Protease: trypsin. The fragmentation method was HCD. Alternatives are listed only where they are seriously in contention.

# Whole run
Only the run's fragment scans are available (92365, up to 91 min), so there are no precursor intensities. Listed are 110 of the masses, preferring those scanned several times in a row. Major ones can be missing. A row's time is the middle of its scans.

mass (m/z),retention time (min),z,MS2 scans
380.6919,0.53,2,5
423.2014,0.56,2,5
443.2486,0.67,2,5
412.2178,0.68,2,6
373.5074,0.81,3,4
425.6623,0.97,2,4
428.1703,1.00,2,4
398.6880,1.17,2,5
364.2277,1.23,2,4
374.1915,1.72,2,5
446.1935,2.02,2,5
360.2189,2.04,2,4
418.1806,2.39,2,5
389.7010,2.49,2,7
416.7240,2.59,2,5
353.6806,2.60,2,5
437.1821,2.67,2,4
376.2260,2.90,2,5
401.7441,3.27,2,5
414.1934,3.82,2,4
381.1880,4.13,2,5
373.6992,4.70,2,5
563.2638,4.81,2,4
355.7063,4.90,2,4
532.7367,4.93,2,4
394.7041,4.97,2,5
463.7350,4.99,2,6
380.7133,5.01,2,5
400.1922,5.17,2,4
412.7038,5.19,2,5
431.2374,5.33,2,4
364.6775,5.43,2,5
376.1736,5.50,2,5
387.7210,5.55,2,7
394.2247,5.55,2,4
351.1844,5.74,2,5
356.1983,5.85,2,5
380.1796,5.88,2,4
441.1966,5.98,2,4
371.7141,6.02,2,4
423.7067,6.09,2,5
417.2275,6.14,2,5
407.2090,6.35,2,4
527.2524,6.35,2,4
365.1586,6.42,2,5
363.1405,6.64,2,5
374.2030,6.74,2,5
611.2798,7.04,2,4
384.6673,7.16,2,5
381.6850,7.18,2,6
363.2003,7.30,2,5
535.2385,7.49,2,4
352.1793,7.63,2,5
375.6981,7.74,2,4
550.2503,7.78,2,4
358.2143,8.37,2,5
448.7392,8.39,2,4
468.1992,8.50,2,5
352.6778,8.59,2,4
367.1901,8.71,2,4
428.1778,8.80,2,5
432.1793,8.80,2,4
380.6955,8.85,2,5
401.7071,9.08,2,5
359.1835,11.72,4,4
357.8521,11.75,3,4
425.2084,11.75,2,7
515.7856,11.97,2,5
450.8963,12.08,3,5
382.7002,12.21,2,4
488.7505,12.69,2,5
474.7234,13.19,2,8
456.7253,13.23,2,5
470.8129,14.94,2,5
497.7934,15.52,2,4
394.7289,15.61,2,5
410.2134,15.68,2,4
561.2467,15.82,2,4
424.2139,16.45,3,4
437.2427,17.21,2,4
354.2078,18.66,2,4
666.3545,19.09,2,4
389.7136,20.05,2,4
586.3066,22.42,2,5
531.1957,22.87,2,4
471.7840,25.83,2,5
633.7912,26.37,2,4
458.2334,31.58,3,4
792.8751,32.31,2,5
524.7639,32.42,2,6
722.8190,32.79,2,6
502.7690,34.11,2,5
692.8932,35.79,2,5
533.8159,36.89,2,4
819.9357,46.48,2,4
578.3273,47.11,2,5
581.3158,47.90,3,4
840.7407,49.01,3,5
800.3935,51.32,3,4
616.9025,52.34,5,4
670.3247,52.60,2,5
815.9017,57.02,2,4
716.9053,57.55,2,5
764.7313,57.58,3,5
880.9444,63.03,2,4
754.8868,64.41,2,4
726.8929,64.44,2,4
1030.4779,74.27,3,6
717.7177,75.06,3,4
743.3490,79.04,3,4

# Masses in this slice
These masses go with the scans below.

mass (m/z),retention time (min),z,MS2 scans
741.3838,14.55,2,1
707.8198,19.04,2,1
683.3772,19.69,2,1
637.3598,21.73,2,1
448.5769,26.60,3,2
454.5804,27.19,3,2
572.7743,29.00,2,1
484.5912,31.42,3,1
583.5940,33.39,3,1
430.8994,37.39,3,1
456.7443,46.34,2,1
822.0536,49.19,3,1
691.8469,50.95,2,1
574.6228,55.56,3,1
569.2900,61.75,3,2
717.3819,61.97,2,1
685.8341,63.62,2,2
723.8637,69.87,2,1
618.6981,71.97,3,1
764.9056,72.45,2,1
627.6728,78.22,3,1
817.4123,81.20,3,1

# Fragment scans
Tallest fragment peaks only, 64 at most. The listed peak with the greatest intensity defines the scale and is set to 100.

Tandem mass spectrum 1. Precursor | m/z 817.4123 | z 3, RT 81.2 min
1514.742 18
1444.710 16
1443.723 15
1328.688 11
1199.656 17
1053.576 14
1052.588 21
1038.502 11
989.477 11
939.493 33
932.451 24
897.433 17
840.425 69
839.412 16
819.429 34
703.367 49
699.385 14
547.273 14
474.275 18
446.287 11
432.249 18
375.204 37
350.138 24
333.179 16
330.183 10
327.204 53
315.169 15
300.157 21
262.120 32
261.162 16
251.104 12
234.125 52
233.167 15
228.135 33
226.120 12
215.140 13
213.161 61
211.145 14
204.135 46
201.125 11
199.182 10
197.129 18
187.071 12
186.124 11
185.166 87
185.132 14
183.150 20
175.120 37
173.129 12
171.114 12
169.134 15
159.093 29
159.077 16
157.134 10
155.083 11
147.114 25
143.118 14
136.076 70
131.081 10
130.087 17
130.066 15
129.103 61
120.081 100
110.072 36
Likeliest peptide: VLNFLADYADEFLVHGVDVEGK
Assignment confidence: 99%
Not ruled out: none in contention
What each peak is:
  147.114 y1
  204.135 y2
  333.179 y3
  432.249 y4
  547.273 y5
  703.367 y7
  840.425 y8
  939.493 y9
  1052.588 y10
  1199.656 y11
  1328.688 y12
  1443.723 y13
  1514.742 y14
  839.412 y15++
  932.451 y17++
  213.161 b2
  327.204 b3
  474.275 b4
  129.103 y1-H2O
  130.087 y1-NH3
  186.124 y2-H2O
  315.169 y3-H2O
  185.166 a2
  159.077 internal AD-CO
  187.071 internal AD
  228.135 internal LN
  233.167 internal FL-CO
  234.125 internal NF-CO
  261.162 internal FL
  262.120 internal NF
  300.157 internal LAD
  350.138 internal ADY
  375.204 internal LNF
  110.072 immonium H
  120.081 immonium F
  136.076 immonium Y

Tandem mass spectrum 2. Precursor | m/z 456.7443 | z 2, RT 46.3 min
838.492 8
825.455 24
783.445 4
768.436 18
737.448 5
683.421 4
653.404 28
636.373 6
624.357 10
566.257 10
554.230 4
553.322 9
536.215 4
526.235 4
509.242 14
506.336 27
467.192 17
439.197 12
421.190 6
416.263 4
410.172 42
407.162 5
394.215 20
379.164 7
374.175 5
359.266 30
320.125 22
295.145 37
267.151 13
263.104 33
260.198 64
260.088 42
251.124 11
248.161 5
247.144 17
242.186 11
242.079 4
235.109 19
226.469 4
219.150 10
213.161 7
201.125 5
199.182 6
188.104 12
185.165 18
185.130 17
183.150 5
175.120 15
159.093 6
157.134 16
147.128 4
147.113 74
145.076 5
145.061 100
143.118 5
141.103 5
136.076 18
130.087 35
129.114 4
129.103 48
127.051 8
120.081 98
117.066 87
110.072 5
Likeliest peptide: SGDFFVLK
Assignment confidence: 99%
Not ruled out: none in contention
What each peak is:
  147.113 y1
  260.198 y2
  359.266 y3
  506.336 y4
  653.404 y5
  768.436 y6
  825.455 y7
  145.061 b2
  260.088 b3
  407.162 b4
  554.230 b5
  129.103 y1-H2O
  130.087 y1-NH3
  242.186 y2-H2O
  636.373 y5-NH3
  127.051 b2-H2O
  242.079 b3-H2O
  536.215 b5-H2O
  117.066 a2
  379.164 a4
  526.235 a5
  185.165 internal VL-CO
  213.161 internal VL
  219.150 internal FV-CO
  235.109 internal DF-CO
  247.144 internal FV
  263.104 internal DF
  267.151 internal FF-CO
  295.145 internal FF
  320.125 internal GDF
  394.215 internal FFV
  410.172 internal DFF
  467.192 internal GDFF
  509.242 internal DFFV
  120.081 immonium F
Likely also present: LALVETLAHQIR, charge 3, m/z 455.27; its peaks: y1 175.120, b2 185.130, y3 416.263, y4 553.322, y5 624.357, y6 737.448, y7 838.492

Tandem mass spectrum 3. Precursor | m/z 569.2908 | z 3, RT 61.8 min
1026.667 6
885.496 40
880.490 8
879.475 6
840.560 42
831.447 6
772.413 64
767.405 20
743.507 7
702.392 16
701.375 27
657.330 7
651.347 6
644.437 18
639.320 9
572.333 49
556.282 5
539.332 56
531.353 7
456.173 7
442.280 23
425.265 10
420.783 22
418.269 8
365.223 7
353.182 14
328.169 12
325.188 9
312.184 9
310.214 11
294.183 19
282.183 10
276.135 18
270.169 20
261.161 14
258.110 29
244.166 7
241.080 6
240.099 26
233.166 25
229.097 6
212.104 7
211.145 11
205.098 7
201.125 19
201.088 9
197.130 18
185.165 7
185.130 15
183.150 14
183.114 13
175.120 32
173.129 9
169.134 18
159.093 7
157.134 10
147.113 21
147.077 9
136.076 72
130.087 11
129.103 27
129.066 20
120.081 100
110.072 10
Likeliest peptide: PMVVETFAEYPPLGR
Assignment confidence: 99%
Not ruled out: none in contention
What each peak is:
  175.120 y1
  442.280 y4
  539.332 y5
  270.169 y5++
  702.392 y6
  831.447 y7
  328.169 b3
  556.282 b5
  657.330 b6
  639.320 b6-H2O
  120.081 immonium F
  136.076 immonium Y

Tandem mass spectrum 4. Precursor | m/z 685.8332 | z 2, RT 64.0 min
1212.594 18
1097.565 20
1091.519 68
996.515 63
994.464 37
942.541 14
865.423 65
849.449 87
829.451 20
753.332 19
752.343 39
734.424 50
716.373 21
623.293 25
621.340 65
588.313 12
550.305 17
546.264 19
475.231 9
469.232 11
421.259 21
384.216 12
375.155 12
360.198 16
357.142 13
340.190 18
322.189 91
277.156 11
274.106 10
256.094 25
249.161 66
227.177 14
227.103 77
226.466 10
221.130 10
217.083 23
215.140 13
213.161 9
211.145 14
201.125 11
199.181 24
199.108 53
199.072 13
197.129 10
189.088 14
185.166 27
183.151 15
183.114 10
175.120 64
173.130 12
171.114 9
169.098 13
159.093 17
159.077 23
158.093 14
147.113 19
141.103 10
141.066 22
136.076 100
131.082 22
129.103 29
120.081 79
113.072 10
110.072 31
Likeliest peptide: GTDTFDIAEFVR
Assignment confidence: 99%
Not ruled out: none in contention
What each peak is:
  175.120 y1
  421.259 y3
  550.305 y4
  621.340 y5
  734.424 y6
  849.449 y7
  996.515 y8
  1097.565 y9
  1212.594 y10
  159.077 b2
  274.106 b3
  375.155 b4
  158.093 y1-NH3
  141.066 b2-H2O
  256.094 b3-H2O
  357.142 b4-H2O
  131.082 a2
  120.081 immonium F

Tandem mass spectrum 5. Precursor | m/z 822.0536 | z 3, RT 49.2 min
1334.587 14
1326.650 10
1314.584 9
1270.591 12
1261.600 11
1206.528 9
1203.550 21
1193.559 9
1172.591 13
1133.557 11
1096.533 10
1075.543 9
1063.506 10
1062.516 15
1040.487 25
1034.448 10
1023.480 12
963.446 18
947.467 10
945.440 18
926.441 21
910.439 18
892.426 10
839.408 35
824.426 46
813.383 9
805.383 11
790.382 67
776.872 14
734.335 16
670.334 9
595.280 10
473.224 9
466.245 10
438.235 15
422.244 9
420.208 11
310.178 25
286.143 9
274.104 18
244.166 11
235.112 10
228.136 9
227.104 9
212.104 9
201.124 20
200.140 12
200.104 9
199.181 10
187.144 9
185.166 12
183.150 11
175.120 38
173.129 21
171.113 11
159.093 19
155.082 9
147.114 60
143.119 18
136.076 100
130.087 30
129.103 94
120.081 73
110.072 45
Likeliest peptide: KADPASEYTVAQYNSPFEFSGR
Assignment confidence: 99%
Not ruled out: none in contention
What each peak is:
  175.120 y1
  466.245 y4
  595.280 y5
  839.408 y7
  420.208 y7++
  926.441 y8
  1040.487 y9
  1203.550 y10
  200.140 b2
  963.446 b9
  1062.516 b10
  1133.557 b11
  1261.600 b12
  813.383 b15++
  1314.584 y11-NH3
  945.440 b9-H2O
  473.224 b9-H2O++
  120.081 immonium F
  136.076 immonium Y

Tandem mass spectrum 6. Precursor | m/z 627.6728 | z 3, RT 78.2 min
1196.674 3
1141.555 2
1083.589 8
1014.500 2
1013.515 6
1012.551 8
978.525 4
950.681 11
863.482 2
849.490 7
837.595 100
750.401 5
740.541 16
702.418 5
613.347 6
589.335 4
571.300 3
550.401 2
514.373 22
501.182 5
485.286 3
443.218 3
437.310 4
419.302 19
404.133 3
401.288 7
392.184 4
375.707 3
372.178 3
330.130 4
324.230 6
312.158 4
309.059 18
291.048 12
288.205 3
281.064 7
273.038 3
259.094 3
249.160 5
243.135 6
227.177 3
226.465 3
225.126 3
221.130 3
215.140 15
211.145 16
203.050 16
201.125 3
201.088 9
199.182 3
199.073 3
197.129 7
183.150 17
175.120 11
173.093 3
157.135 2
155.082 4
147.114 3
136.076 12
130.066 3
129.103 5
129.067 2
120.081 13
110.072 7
Likeliest peptide: ELAEELLAYFIEQGKK
Assignment confidence: 99%
Not ruled out: none in contention
What each peak is:
  147.114 y1
  589.335 y5
  702.418 y6
  849.490 y7
  1012.551 y8
  1083.589 y9
  1196.674 y10
  243.135 b2
  443.218 b4
  129.103 y1-H2O
  225.126 b2-H2O
  215.140 a2
  120.081 immonium F
  136.076 immonium Y

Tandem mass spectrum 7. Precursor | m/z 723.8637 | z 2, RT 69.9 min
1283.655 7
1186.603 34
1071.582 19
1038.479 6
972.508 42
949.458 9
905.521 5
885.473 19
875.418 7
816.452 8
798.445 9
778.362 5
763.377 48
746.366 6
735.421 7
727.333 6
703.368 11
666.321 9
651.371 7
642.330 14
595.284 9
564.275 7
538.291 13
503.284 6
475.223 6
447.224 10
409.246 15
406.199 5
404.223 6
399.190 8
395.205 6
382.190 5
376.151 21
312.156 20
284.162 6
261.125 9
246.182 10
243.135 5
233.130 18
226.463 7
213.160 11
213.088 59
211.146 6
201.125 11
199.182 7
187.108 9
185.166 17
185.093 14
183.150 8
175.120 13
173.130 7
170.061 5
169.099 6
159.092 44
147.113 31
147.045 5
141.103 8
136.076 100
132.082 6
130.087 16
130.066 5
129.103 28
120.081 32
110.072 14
Likeliest peptide: YPDVSSFLEYVK
Assignment confidence: 99%
Not ruled out: none in contention
What each peak is:
  147.113 y1
  246.182 y2
  409.246 y3
  538.291 y4
  651.371 y5
  798.445 y6
  885.473 y7
  972.508 y8
  1071.582 y9
  1186.603 y10
  1283.655 y11
  642.330 y11++
  261.125 b2
  376.151 b3
  475.223 b4
  1038.479 b9
  129.103 y1-H2O
  130.087 y1-NH3
  233.130 a2
  447.224 a4
  169.099 internal VS-H2O
  185.093 internal PD-CO
  187.108 internal VS
  213.088 internal PD
  243.135 internal LE
  312.156 internal PDV
  399.190 internal PDVS
  406.199 internal LEY
  120.081 immonium F
  136.076 immonium Y
Likely also present: VLATSAVFGEEIWPAAEYGR, charge 3, m/z 722.70; its peaks: y1 175.120, b2 213.160, y3 395.205, y5 595.284, y6 666.321, y7 763.377, y8 949.458

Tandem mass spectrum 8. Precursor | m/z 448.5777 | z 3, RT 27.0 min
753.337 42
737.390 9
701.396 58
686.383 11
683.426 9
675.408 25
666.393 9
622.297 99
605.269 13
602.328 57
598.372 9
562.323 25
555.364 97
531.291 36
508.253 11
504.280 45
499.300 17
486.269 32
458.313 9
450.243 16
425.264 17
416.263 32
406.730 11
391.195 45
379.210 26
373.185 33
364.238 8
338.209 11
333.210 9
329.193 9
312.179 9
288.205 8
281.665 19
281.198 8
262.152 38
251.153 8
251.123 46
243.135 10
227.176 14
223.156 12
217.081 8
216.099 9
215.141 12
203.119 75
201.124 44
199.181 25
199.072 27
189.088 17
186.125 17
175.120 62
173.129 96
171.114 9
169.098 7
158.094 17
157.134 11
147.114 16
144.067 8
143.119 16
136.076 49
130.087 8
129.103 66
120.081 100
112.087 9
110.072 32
Likeliest peptide: no peptide assigned

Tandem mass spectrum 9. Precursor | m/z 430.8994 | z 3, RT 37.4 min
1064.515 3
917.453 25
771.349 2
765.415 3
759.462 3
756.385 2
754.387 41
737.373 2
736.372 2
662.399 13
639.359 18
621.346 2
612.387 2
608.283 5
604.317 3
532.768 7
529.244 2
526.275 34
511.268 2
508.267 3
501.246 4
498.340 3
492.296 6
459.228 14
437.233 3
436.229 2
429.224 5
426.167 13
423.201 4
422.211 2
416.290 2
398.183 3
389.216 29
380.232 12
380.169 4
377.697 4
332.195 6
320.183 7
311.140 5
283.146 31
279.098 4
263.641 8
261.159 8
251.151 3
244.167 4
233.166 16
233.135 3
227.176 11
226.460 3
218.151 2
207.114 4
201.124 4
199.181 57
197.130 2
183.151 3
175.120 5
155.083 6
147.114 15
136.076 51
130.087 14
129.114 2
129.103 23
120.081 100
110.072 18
Likeliest peptide: LLFYDLHGGGAK
Assignment confidence: 99%
Not ruled out: none in contention
What each peak is:
  147.114 y1
  218.151 y2
  332.195 y4
  389.216 y5
  526.275 y6
  263.641 y6++
  639.359 y7
  320.183 y7++
  754.387 y8
  377.697 y8++
  917.453 y9
  459.228 y9++
  1064.515 y10
  532.768 y10++
  227.176 b2
  765.415 b6
  129.103 y1-H2O
  130.087 y1-NH3
  201.124 y2-NH3
  736.372 y8-H2O
  199.181 a2
  233.166 internal LF-CO
  251.151 internal LH
  261.159 internal LF
  279.098 internal YD
  283.146 internal FY-CO
  311.140 internal FY
  423.201 internal DLHG
  426.167 internal FYD
  529.244 internal YDLH
  110.072 immonium H
  120.081 immonium F
  136.076 immonium Y

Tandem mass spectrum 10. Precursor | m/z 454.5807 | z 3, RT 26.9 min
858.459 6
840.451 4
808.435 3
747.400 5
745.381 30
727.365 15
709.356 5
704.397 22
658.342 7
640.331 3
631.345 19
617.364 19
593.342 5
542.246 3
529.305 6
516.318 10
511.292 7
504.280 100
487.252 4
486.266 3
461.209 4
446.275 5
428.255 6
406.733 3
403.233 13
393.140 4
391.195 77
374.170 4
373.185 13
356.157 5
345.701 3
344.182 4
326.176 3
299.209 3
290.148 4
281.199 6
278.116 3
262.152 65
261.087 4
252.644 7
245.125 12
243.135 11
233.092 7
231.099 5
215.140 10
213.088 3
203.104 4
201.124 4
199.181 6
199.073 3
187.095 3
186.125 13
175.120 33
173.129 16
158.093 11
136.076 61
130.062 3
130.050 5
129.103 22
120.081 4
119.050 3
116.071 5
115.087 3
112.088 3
Likeliest peptide: GKLETESLLESR
Assignment confidence: 99%
Not ruled out: none in contention
What each peak is:
  175.120 y1
  262.152 y2
  391.195 y3
  504.280 y4
  252.644 y4++
  617.364 y5
  704.397 y6
  186.125 b2
  299.209 b3
  428.255 b4
  529.305 b5
  658.342 b6
  745.381 b7
  858.459 b8
  158.093 y1-NH3
  245.125 y2-NH3
  373.185 y3-H2O
  374.170 y3-NH3
  187.095 y3-H2O++
  486.266 y4-H2O
  487.252 y4-NH3
  281.199 b3-H2O
  511.292 b5-H2O
  640.331 b6-H2O
  727.365 b7-H2O
  840.451 b8-H2O
  173.129 internal SL-CO
  201.124 internal SL
  203.104 internal ET-CO
  213.088 internal ET-H2O
  215.140 internal LE-CO
  231.099 internal ET
  243.135 internal LE
  344.182 internal LET
  112.088 immonium R-NH3
Likely also present: YNDLLDR, charge 2, m/z 454.73; its peaks: b2 278.116, y2 290.148, b3 393.140, y3 403.233, y4 516.318, y5 631.345

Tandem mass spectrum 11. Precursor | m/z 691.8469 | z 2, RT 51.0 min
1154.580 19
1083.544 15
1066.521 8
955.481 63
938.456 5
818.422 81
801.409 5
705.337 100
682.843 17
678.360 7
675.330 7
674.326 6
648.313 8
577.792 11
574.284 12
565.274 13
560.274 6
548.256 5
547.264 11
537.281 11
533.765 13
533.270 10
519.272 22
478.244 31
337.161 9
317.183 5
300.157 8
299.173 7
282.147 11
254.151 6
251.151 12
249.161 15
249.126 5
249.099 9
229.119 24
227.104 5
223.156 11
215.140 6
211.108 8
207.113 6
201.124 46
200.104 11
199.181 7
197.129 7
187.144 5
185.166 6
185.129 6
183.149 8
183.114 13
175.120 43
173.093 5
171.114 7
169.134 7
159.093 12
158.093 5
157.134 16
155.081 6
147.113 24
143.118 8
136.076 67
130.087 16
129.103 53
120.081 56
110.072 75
Likeliest peptide: EVAQHLGENMVR
Assignment confidence: 99%
Not ruled out: none in contention
What each peak is:
  175.120 y1
  519.272 y4
  648.313 y5
  705.337 y6
  818.422 y7
  955.481 y8
  478.244 y8++
  1083.544 y9
  1154.580 y10
  577.792 y10++
  229.119 b2
  300.157 b3
  565.274 b5
  678.360 b6
  158.093 y1-NH3
  938.456 y8-NH3
  1066.521 y9-NH3
  533.270 y9-H2O++
  533.765 y9-NH3++
  211.108 b2-H2O
  282.147 b3-H2O
  547.264 b5-H2O
  201.124 a2
  537.281 a5
  682.843 precursor-H2O++
  143.118 internal VA-CO
  171.114 internal VA
  200.104 internal AQ
  223.156 internal HL-CO
  251.151 internal HL
  299.173 internal VAQ
  337.161 internal AQH
  110.072 immonium H

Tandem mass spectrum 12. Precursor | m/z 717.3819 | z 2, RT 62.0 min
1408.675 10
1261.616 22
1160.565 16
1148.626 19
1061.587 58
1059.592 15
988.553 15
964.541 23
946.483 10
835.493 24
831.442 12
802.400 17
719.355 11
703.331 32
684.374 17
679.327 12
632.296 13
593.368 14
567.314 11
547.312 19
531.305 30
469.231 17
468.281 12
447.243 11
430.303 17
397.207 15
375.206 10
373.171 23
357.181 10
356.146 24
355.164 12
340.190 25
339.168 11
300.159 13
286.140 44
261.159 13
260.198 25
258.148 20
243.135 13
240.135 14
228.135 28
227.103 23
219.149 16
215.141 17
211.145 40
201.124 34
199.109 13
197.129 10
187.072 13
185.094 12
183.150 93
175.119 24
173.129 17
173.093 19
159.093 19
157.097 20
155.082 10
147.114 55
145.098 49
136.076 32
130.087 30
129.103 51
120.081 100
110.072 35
Likeliest peptide: GDISPEELYAVIK
Assignment confidence: 99%
Not ruled out: none in contention
What each peak is:
  147.114 y1
  260.198 y2
  430.303 y4
  593.368 y5
  835.493 y7
  964.541 y8
  1061.587 y9
  531.305 y9++
  1148.626 y10
  286.140 b3
  373.171 b4
  129.103 y1-H2O
  130.087 y1-NH3
  355.164 b4-H2O
  258.148 a3
  356.146 internal PEE
  469.231 internal PEEL
  632.296 internal PEELY
  703.331 internal PEELYA
  136.076 immonium Y

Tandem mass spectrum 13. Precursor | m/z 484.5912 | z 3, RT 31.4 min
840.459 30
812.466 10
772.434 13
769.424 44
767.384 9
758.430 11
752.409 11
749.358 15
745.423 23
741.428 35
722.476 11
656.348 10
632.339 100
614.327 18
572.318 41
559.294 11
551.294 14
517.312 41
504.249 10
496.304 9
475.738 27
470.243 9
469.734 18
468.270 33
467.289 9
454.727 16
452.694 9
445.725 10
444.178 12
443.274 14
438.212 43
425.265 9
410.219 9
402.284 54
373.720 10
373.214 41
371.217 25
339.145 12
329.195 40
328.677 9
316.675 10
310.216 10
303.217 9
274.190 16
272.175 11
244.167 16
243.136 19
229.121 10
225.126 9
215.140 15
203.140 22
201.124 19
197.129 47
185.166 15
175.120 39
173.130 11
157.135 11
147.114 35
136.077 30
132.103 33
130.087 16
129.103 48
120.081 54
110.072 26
Likeliest peptide: HSNVLESLSPNVR
Assignment confidence: 99%
Not ruled out: none in contention
What each peak is:
  175.120 y1
  274.190 y2
  572.318 y5
  772.434 y7
  339.145 b3
  438.212 b4
  551.294 b5
  749.358 b7-H2O
  475.738 b9-NH3++
  410.219 a4
  110.072 immonium H

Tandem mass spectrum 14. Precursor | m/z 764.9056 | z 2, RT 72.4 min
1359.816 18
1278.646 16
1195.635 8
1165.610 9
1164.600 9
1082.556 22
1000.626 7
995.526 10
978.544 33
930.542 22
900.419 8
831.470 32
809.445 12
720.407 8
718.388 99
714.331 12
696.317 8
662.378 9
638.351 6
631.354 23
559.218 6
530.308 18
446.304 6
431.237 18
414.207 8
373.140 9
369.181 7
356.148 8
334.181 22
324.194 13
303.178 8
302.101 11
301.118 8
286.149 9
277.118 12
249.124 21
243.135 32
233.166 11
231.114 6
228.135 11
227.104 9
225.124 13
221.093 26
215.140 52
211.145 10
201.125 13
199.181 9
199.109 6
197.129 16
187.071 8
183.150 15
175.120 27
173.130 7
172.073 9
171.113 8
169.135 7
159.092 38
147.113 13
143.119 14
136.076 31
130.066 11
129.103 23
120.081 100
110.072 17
Likeliest peptide: YGLISWFSETVVK
Assignment confidence: 99%
Not ruled out: none in contention
What each peak is:
  147.113 y1
  446.304 y4
  662.378 y6
  809.445 y7
  995.526 y8
  1082.556 y9
  1195.635 y10
  221.093 b2
  334.181 b3
  129.103 y1-H2O
  120.081 immonium F
  136.076 immonium Y
  159.092 immonium W
Likely also present: ELVADDAWLNGEFISTVQQR, charge 3, m/z 764.38; its peaks: y1 175.120, b2 243.135, y2 303.178, y3 431.237, y4 530.308, y5 631.354, b7 714.331, y6 718.388, y7 831.470, b8 900.419, y8 978.544, y10 1164.600, y11 1278.646

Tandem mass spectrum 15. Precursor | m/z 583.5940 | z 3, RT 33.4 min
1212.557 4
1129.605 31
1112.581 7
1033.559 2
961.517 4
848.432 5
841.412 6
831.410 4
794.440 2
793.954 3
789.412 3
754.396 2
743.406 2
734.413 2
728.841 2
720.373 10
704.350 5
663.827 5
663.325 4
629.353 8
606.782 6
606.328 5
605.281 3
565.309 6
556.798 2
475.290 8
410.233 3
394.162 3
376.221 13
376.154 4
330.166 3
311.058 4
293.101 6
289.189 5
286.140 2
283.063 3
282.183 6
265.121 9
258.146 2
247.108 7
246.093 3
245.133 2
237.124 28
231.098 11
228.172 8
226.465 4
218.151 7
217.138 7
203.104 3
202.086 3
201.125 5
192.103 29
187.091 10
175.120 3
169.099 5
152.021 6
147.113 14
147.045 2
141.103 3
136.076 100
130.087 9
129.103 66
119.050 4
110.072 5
Likeliest peptide: unknown

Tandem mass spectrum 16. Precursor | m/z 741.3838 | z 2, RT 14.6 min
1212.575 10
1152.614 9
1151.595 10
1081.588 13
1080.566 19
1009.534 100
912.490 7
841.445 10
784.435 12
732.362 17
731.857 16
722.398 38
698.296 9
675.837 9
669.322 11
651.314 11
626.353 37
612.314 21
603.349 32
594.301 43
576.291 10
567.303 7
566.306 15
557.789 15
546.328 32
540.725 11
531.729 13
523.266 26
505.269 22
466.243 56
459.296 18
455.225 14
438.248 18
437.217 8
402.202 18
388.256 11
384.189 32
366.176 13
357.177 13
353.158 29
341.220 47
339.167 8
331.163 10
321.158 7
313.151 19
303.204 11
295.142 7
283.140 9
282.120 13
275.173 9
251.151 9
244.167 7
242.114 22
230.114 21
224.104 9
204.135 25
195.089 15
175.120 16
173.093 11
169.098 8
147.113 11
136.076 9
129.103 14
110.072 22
Likeliest peptide: ATSAAAPASQPSTPPK
Assignment confidence: 99%
Not ruled out: none in contention
What each peak is:
  147.113 y1
  244.167 y2
  341.220 y3
  626.353 y6
  841.445 y8
  912.490 y9
  1009.534 y10
  505.269 y10++
  1080.566 y11
  1151.595 y12
  173.093 b2
  331.163 b4
  402.202 b5
  129.103 y1-H2O
  567.303 y12-H2O++
  242.114 b3-H2O
  313.151 b4-H2O
  384.189 b5-H2O
  455.225 b6-H2O
  230.114 internal SAA

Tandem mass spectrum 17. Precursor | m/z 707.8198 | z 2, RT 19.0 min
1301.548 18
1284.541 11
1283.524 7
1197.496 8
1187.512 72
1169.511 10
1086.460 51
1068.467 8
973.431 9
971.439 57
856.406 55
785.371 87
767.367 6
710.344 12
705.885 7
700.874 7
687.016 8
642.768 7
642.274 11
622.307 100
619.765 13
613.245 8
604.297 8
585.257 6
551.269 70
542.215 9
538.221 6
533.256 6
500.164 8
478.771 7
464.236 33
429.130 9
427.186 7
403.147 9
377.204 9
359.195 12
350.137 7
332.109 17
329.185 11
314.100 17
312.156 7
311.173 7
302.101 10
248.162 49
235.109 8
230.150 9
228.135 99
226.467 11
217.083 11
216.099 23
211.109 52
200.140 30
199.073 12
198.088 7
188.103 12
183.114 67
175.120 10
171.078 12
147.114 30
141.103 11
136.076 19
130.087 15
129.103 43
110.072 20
Likeliest peptide: LNTDDAYASSETK
Assignment confidence: 99%
Not ruled out: none in contention
What each peak is:
  147.114 y1
  248.162 y2
  377.204 y3
  464.236 y4
  551.269 y5
  622.307 y6
  785.371 y7
  856.406 y8
  971.439 y9
  1086.460 y10
  1187.512 y11
  1301.548 y12
  228.135 b2
  329.185 b3
  129.103 y1-H2O
  130.087 y1-NH3
  230.150 y2-H2O
  359.195 y3-H2O
  533.256 y5-H2O
  604.297 y6-H2O
  767.367 y7-H2O
  1169.511 y11-H2O
  585.257 y11-H2O++
  1284.541 y12-NH3
  642.274 y12-H2O++
  642.768 y12-NH3++
  211.109 b2-NH3
  311.173 b3-H2O
  312.156 b3-NH3
  427.186 b4-NH3
  542.215 b5-NH3
  613.245 b6-NH3
  200.140 a2
  188.103 internal NT-CO
  198.088 internal NT-H2O
  199.073 internal TD-H2O
  216.099 internal NT
  217.083 internal TD
  235.109 internal AY
  302.101 internal DDA
  314.100 internal TDD-H2O
  332.109 internal TDD
  350.137 internal DAY
  403.147 internal TDDA
  136.076 immonium Y

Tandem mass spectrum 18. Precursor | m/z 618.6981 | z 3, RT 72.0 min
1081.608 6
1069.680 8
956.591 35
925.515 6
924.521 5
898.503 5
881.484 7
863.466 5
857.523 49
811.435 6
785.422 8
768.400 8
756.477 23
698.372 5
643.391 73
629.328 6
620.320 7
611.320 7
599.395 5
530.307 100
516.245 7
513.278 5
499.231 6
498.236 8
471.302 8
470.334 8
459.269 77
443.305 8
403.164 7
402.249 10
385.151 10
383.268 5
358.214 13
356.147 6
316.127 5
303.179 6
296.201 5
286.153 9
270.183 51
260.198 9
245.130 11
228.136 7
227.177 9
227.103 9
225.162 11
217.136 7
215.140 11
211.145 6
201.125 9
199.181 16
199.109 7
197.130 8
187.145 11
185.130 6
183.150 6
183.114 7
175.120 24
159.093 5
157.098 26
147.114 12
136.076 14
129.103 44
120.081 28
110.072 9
Likeliest peptide: GVLISNNSIVTLIAGVQR
Assignment confidence: 99%
Not ruled out: none in contention
What each peak is:
  175.120 y1
  303.179 y2
  402.249 y3
  459.269 y4
  530.307 y5
  643.391 y6
  756.477 y7
  857.523 y8
  956.591 y9
  1069.680 y10
  157.098 b2
  270.183 b3
  383.268 b4
  785.422 b8
  898.503 b9
  286.153 y2-NH3
  513.278 y5-NH3
  768.400 b8-NH3
  881.484 b9-NH3
  129.103 a2
  183.114 internal IS-H2O
  185.130 internal IA
  187.145 internal TL-CO
  197.130 internal TL-H2O
  199.181 internal LI-CO
  201.125 internal IS
  215.140 internal TL
  227.177 internal LI
  228.136 internal VQ
  316.127 internal SNN

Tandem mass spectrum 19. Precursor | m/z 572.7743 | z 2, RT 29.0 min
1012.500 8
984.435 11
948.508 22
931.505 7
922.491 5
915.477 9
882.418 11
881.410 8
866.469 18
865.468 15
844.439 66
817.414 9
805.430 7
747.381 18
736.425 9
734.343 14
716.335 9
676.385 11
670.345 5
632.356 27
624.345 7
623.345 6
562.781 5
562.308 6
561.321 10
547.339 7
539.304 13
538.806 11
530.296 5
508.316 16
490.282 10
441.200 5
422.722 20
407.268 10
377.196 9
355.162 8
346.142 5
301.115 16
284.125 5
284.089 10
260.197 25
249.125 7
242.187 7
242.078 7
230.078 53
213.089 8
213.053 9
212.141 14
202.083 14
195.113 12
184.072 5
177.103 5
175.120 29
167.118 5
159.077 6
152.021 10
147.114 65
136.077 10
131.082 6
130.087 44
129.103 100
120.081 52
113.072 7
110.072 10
Likeliest peptide: NDAPDAAIAMR
Assignment confidence: 99%
Not ruled out: none in contention
What each peak is:
  175.120 y1
  377.196 y3
  490.282 y4
  561.321 y5
  632.356 y6
  747.381 y7
  844.439 y8
  422.722 y8++
  915.477 y9
  230.078 b2
  301.115 b3
  1012.500 y10-H2O
  213.053 b2-NH3
  284.089 b3-NH3
  202.083 a2
  284.125 internal DAP
  355.162 internal APDA

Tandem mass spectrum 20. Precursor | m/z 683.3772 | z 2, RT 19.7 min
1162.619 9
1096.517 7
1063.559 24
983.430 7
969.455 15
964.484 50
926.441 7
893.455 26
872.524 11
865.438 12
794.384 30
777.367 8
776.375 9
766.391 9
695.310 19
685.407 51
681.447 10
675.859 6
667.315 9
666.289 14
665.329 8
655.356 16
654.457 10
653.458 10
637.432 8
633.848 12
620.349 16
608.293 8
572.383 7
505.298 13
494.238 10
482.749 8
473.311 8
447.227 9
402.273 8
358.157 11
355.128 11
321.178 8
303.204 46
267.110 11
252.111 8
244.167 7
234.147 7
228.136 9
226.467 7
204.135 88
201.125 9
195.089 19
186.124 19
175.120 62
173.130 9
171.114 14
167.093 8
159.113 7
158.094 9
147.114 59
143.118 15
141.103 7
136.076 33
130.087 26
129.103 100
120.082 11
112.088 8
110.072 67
Likeliest peptide: VAGEHNSVVAVVGK
Assignment confidence: 99%
Not ruled out: none in contention
What each peak is:
  147.114 y1
  204.135 y2
  303.204 y3
  402.273 y4
  473.311 y5
  572.383 y6
  872.524 y9
  505.298 y10++
  633.848 y13++
  171.114 b2
  228.136 b3
  494.238 b5
  695.310 b7
  794.384 b8
  893.455 b9
  447.227 b9++
  964.484 b10
  482.749 b10++
  1063.559 b11
  1162.619 b12
  129.103 y1-H2O
  130.087 y1-NH3
  186.124 y2-H2O
  776.375 b8-H2O
  143.118 a2
  667.315 a7
  766.391 a8
  252.111 internal HN
  267.110 internal EH
  110.072 immonium H

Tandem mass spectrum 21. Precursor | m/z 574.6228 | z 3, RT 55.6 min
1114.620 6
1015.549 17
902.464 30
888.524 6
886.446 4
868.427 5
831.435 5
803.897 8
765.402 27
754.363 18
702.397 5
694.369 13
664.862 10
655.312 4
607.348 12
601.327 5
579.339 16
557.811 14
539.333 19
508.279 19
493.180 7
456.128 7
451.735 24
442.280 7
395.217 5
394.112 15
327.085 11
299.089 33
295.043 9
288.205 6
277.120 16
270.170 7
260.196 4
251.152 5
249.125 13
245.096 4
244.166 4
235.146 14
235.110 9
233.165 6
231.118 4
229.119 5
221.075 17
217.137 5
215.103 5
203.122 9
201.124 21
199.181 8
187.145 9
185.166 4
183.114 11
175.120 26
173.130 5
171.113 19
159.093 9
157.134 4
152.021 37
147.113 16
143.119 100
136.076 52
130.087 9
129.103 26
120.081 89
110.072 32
Relative to scan 3, this peptide measures about 16.00 Da heavier. Recurring here: scan 3's y1, y4, y5, y5++, y6 and y7.
Likeliest peptide: PM[Oxidation]VVETFAEYPPLGR
Assignment confidence: 85%
Not ruled out: P[Oxidation]MVVETFAEYPPLGR 5%
The fragments leave the site open.
What each peak is for the leading candidate:
  175.120 y1
  442.280 y4
  539.333 y5
  270.170 y5++
  702.397 y6
  831.435 y7
  245.096 b2
  803.897 y14-H2O++
  508.279 b5-CH4SO
  655.312 b6-H2O
  120.081 immonium F
  136.076 immonium Y

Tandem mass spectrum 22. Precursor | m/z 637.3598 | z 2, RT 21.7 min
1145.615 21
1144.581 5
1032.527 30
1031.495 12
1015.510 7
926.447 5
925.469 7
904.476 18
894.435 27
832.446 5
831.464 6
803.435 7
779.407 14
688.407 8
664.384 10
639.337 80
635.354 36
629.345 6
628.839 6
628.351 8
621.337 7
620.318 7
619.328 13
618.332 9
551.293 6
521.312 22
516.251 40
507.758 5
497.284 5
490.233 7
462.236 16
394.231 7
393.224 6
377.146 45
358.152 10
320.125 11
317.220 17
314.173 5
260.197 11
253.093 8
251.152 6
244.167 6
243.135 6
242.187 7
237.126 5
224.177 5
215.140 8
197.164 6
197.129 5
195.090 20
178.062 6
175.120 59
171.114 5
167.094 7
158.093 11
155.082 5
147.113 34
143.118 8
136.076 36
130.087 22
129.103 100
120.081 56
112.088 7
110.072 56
Likeliest peptide: KLQTDELATVR
Assignment confidence: 99%
Not ruled out: none in contention
What each peak is:
  175.120 y1
  688.407 y6
  803.435 y7
  904.476 y8
  1032.527 y9
  1145.615 y10
  242.187 b2
  158.093 y1-NH3
  1015.510 y9-NH3
  507.758 y9-H2O++
  224.177 b2-H2O
  628.351 precursor-H2O++
  628.839 precursor-NH3++
  112.088 immonium R-NH3
  629.345 precursor-NH3++ 13C
Likely also present: KLHDDLTAGFR, charge 2, m/z 636.84; its peaks: y5 551.293, y6 664.384, y7 779.407, y8 894.435, y9 1031.495, y10 1144.581

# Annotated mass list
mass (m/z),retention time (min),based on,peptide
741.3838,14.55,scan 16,ATSAAAPASQPSTPPK
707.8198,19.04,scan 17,LNTDDAYASSETK
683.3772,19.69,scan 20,VAGEHNSVVAVVGK
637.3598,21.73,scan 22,KLQTDELATVR
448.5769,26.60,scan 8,unknown
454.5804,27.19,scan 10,GKLETESLLESR
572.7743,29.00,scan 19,NDAPDAAIAMR
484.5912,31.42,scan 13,HSNVLESLSPNVR
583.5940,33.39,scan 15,unknown
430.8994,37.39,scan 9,LLFYDLHGGGAK
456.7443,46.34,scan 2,SGDFFVLK
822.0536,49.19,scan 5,KADPASEYTVAQYNSPFEFSGR
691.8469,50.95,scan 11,EVAQHLGENMVR
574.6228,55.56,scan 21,PM[Oxidation]VVETFAEYPPLGR (site uncertain)
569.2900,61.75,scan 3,PMVVETFAEYPPLGR
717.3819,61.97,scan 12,GDISPEELYAVIK
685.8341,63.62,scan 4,GTDTFDIAEFVR
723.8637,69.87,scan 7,YPDVSSFLEYVK
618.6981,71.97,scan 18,GVLISNNSIVTLIAGVQR
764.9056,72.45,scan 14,YGLISWFSETVVK
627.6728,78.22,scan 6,ELAEELLAYFIEQGKK
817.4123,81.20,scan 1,VLNFLADYADEFLVHGVDVEGK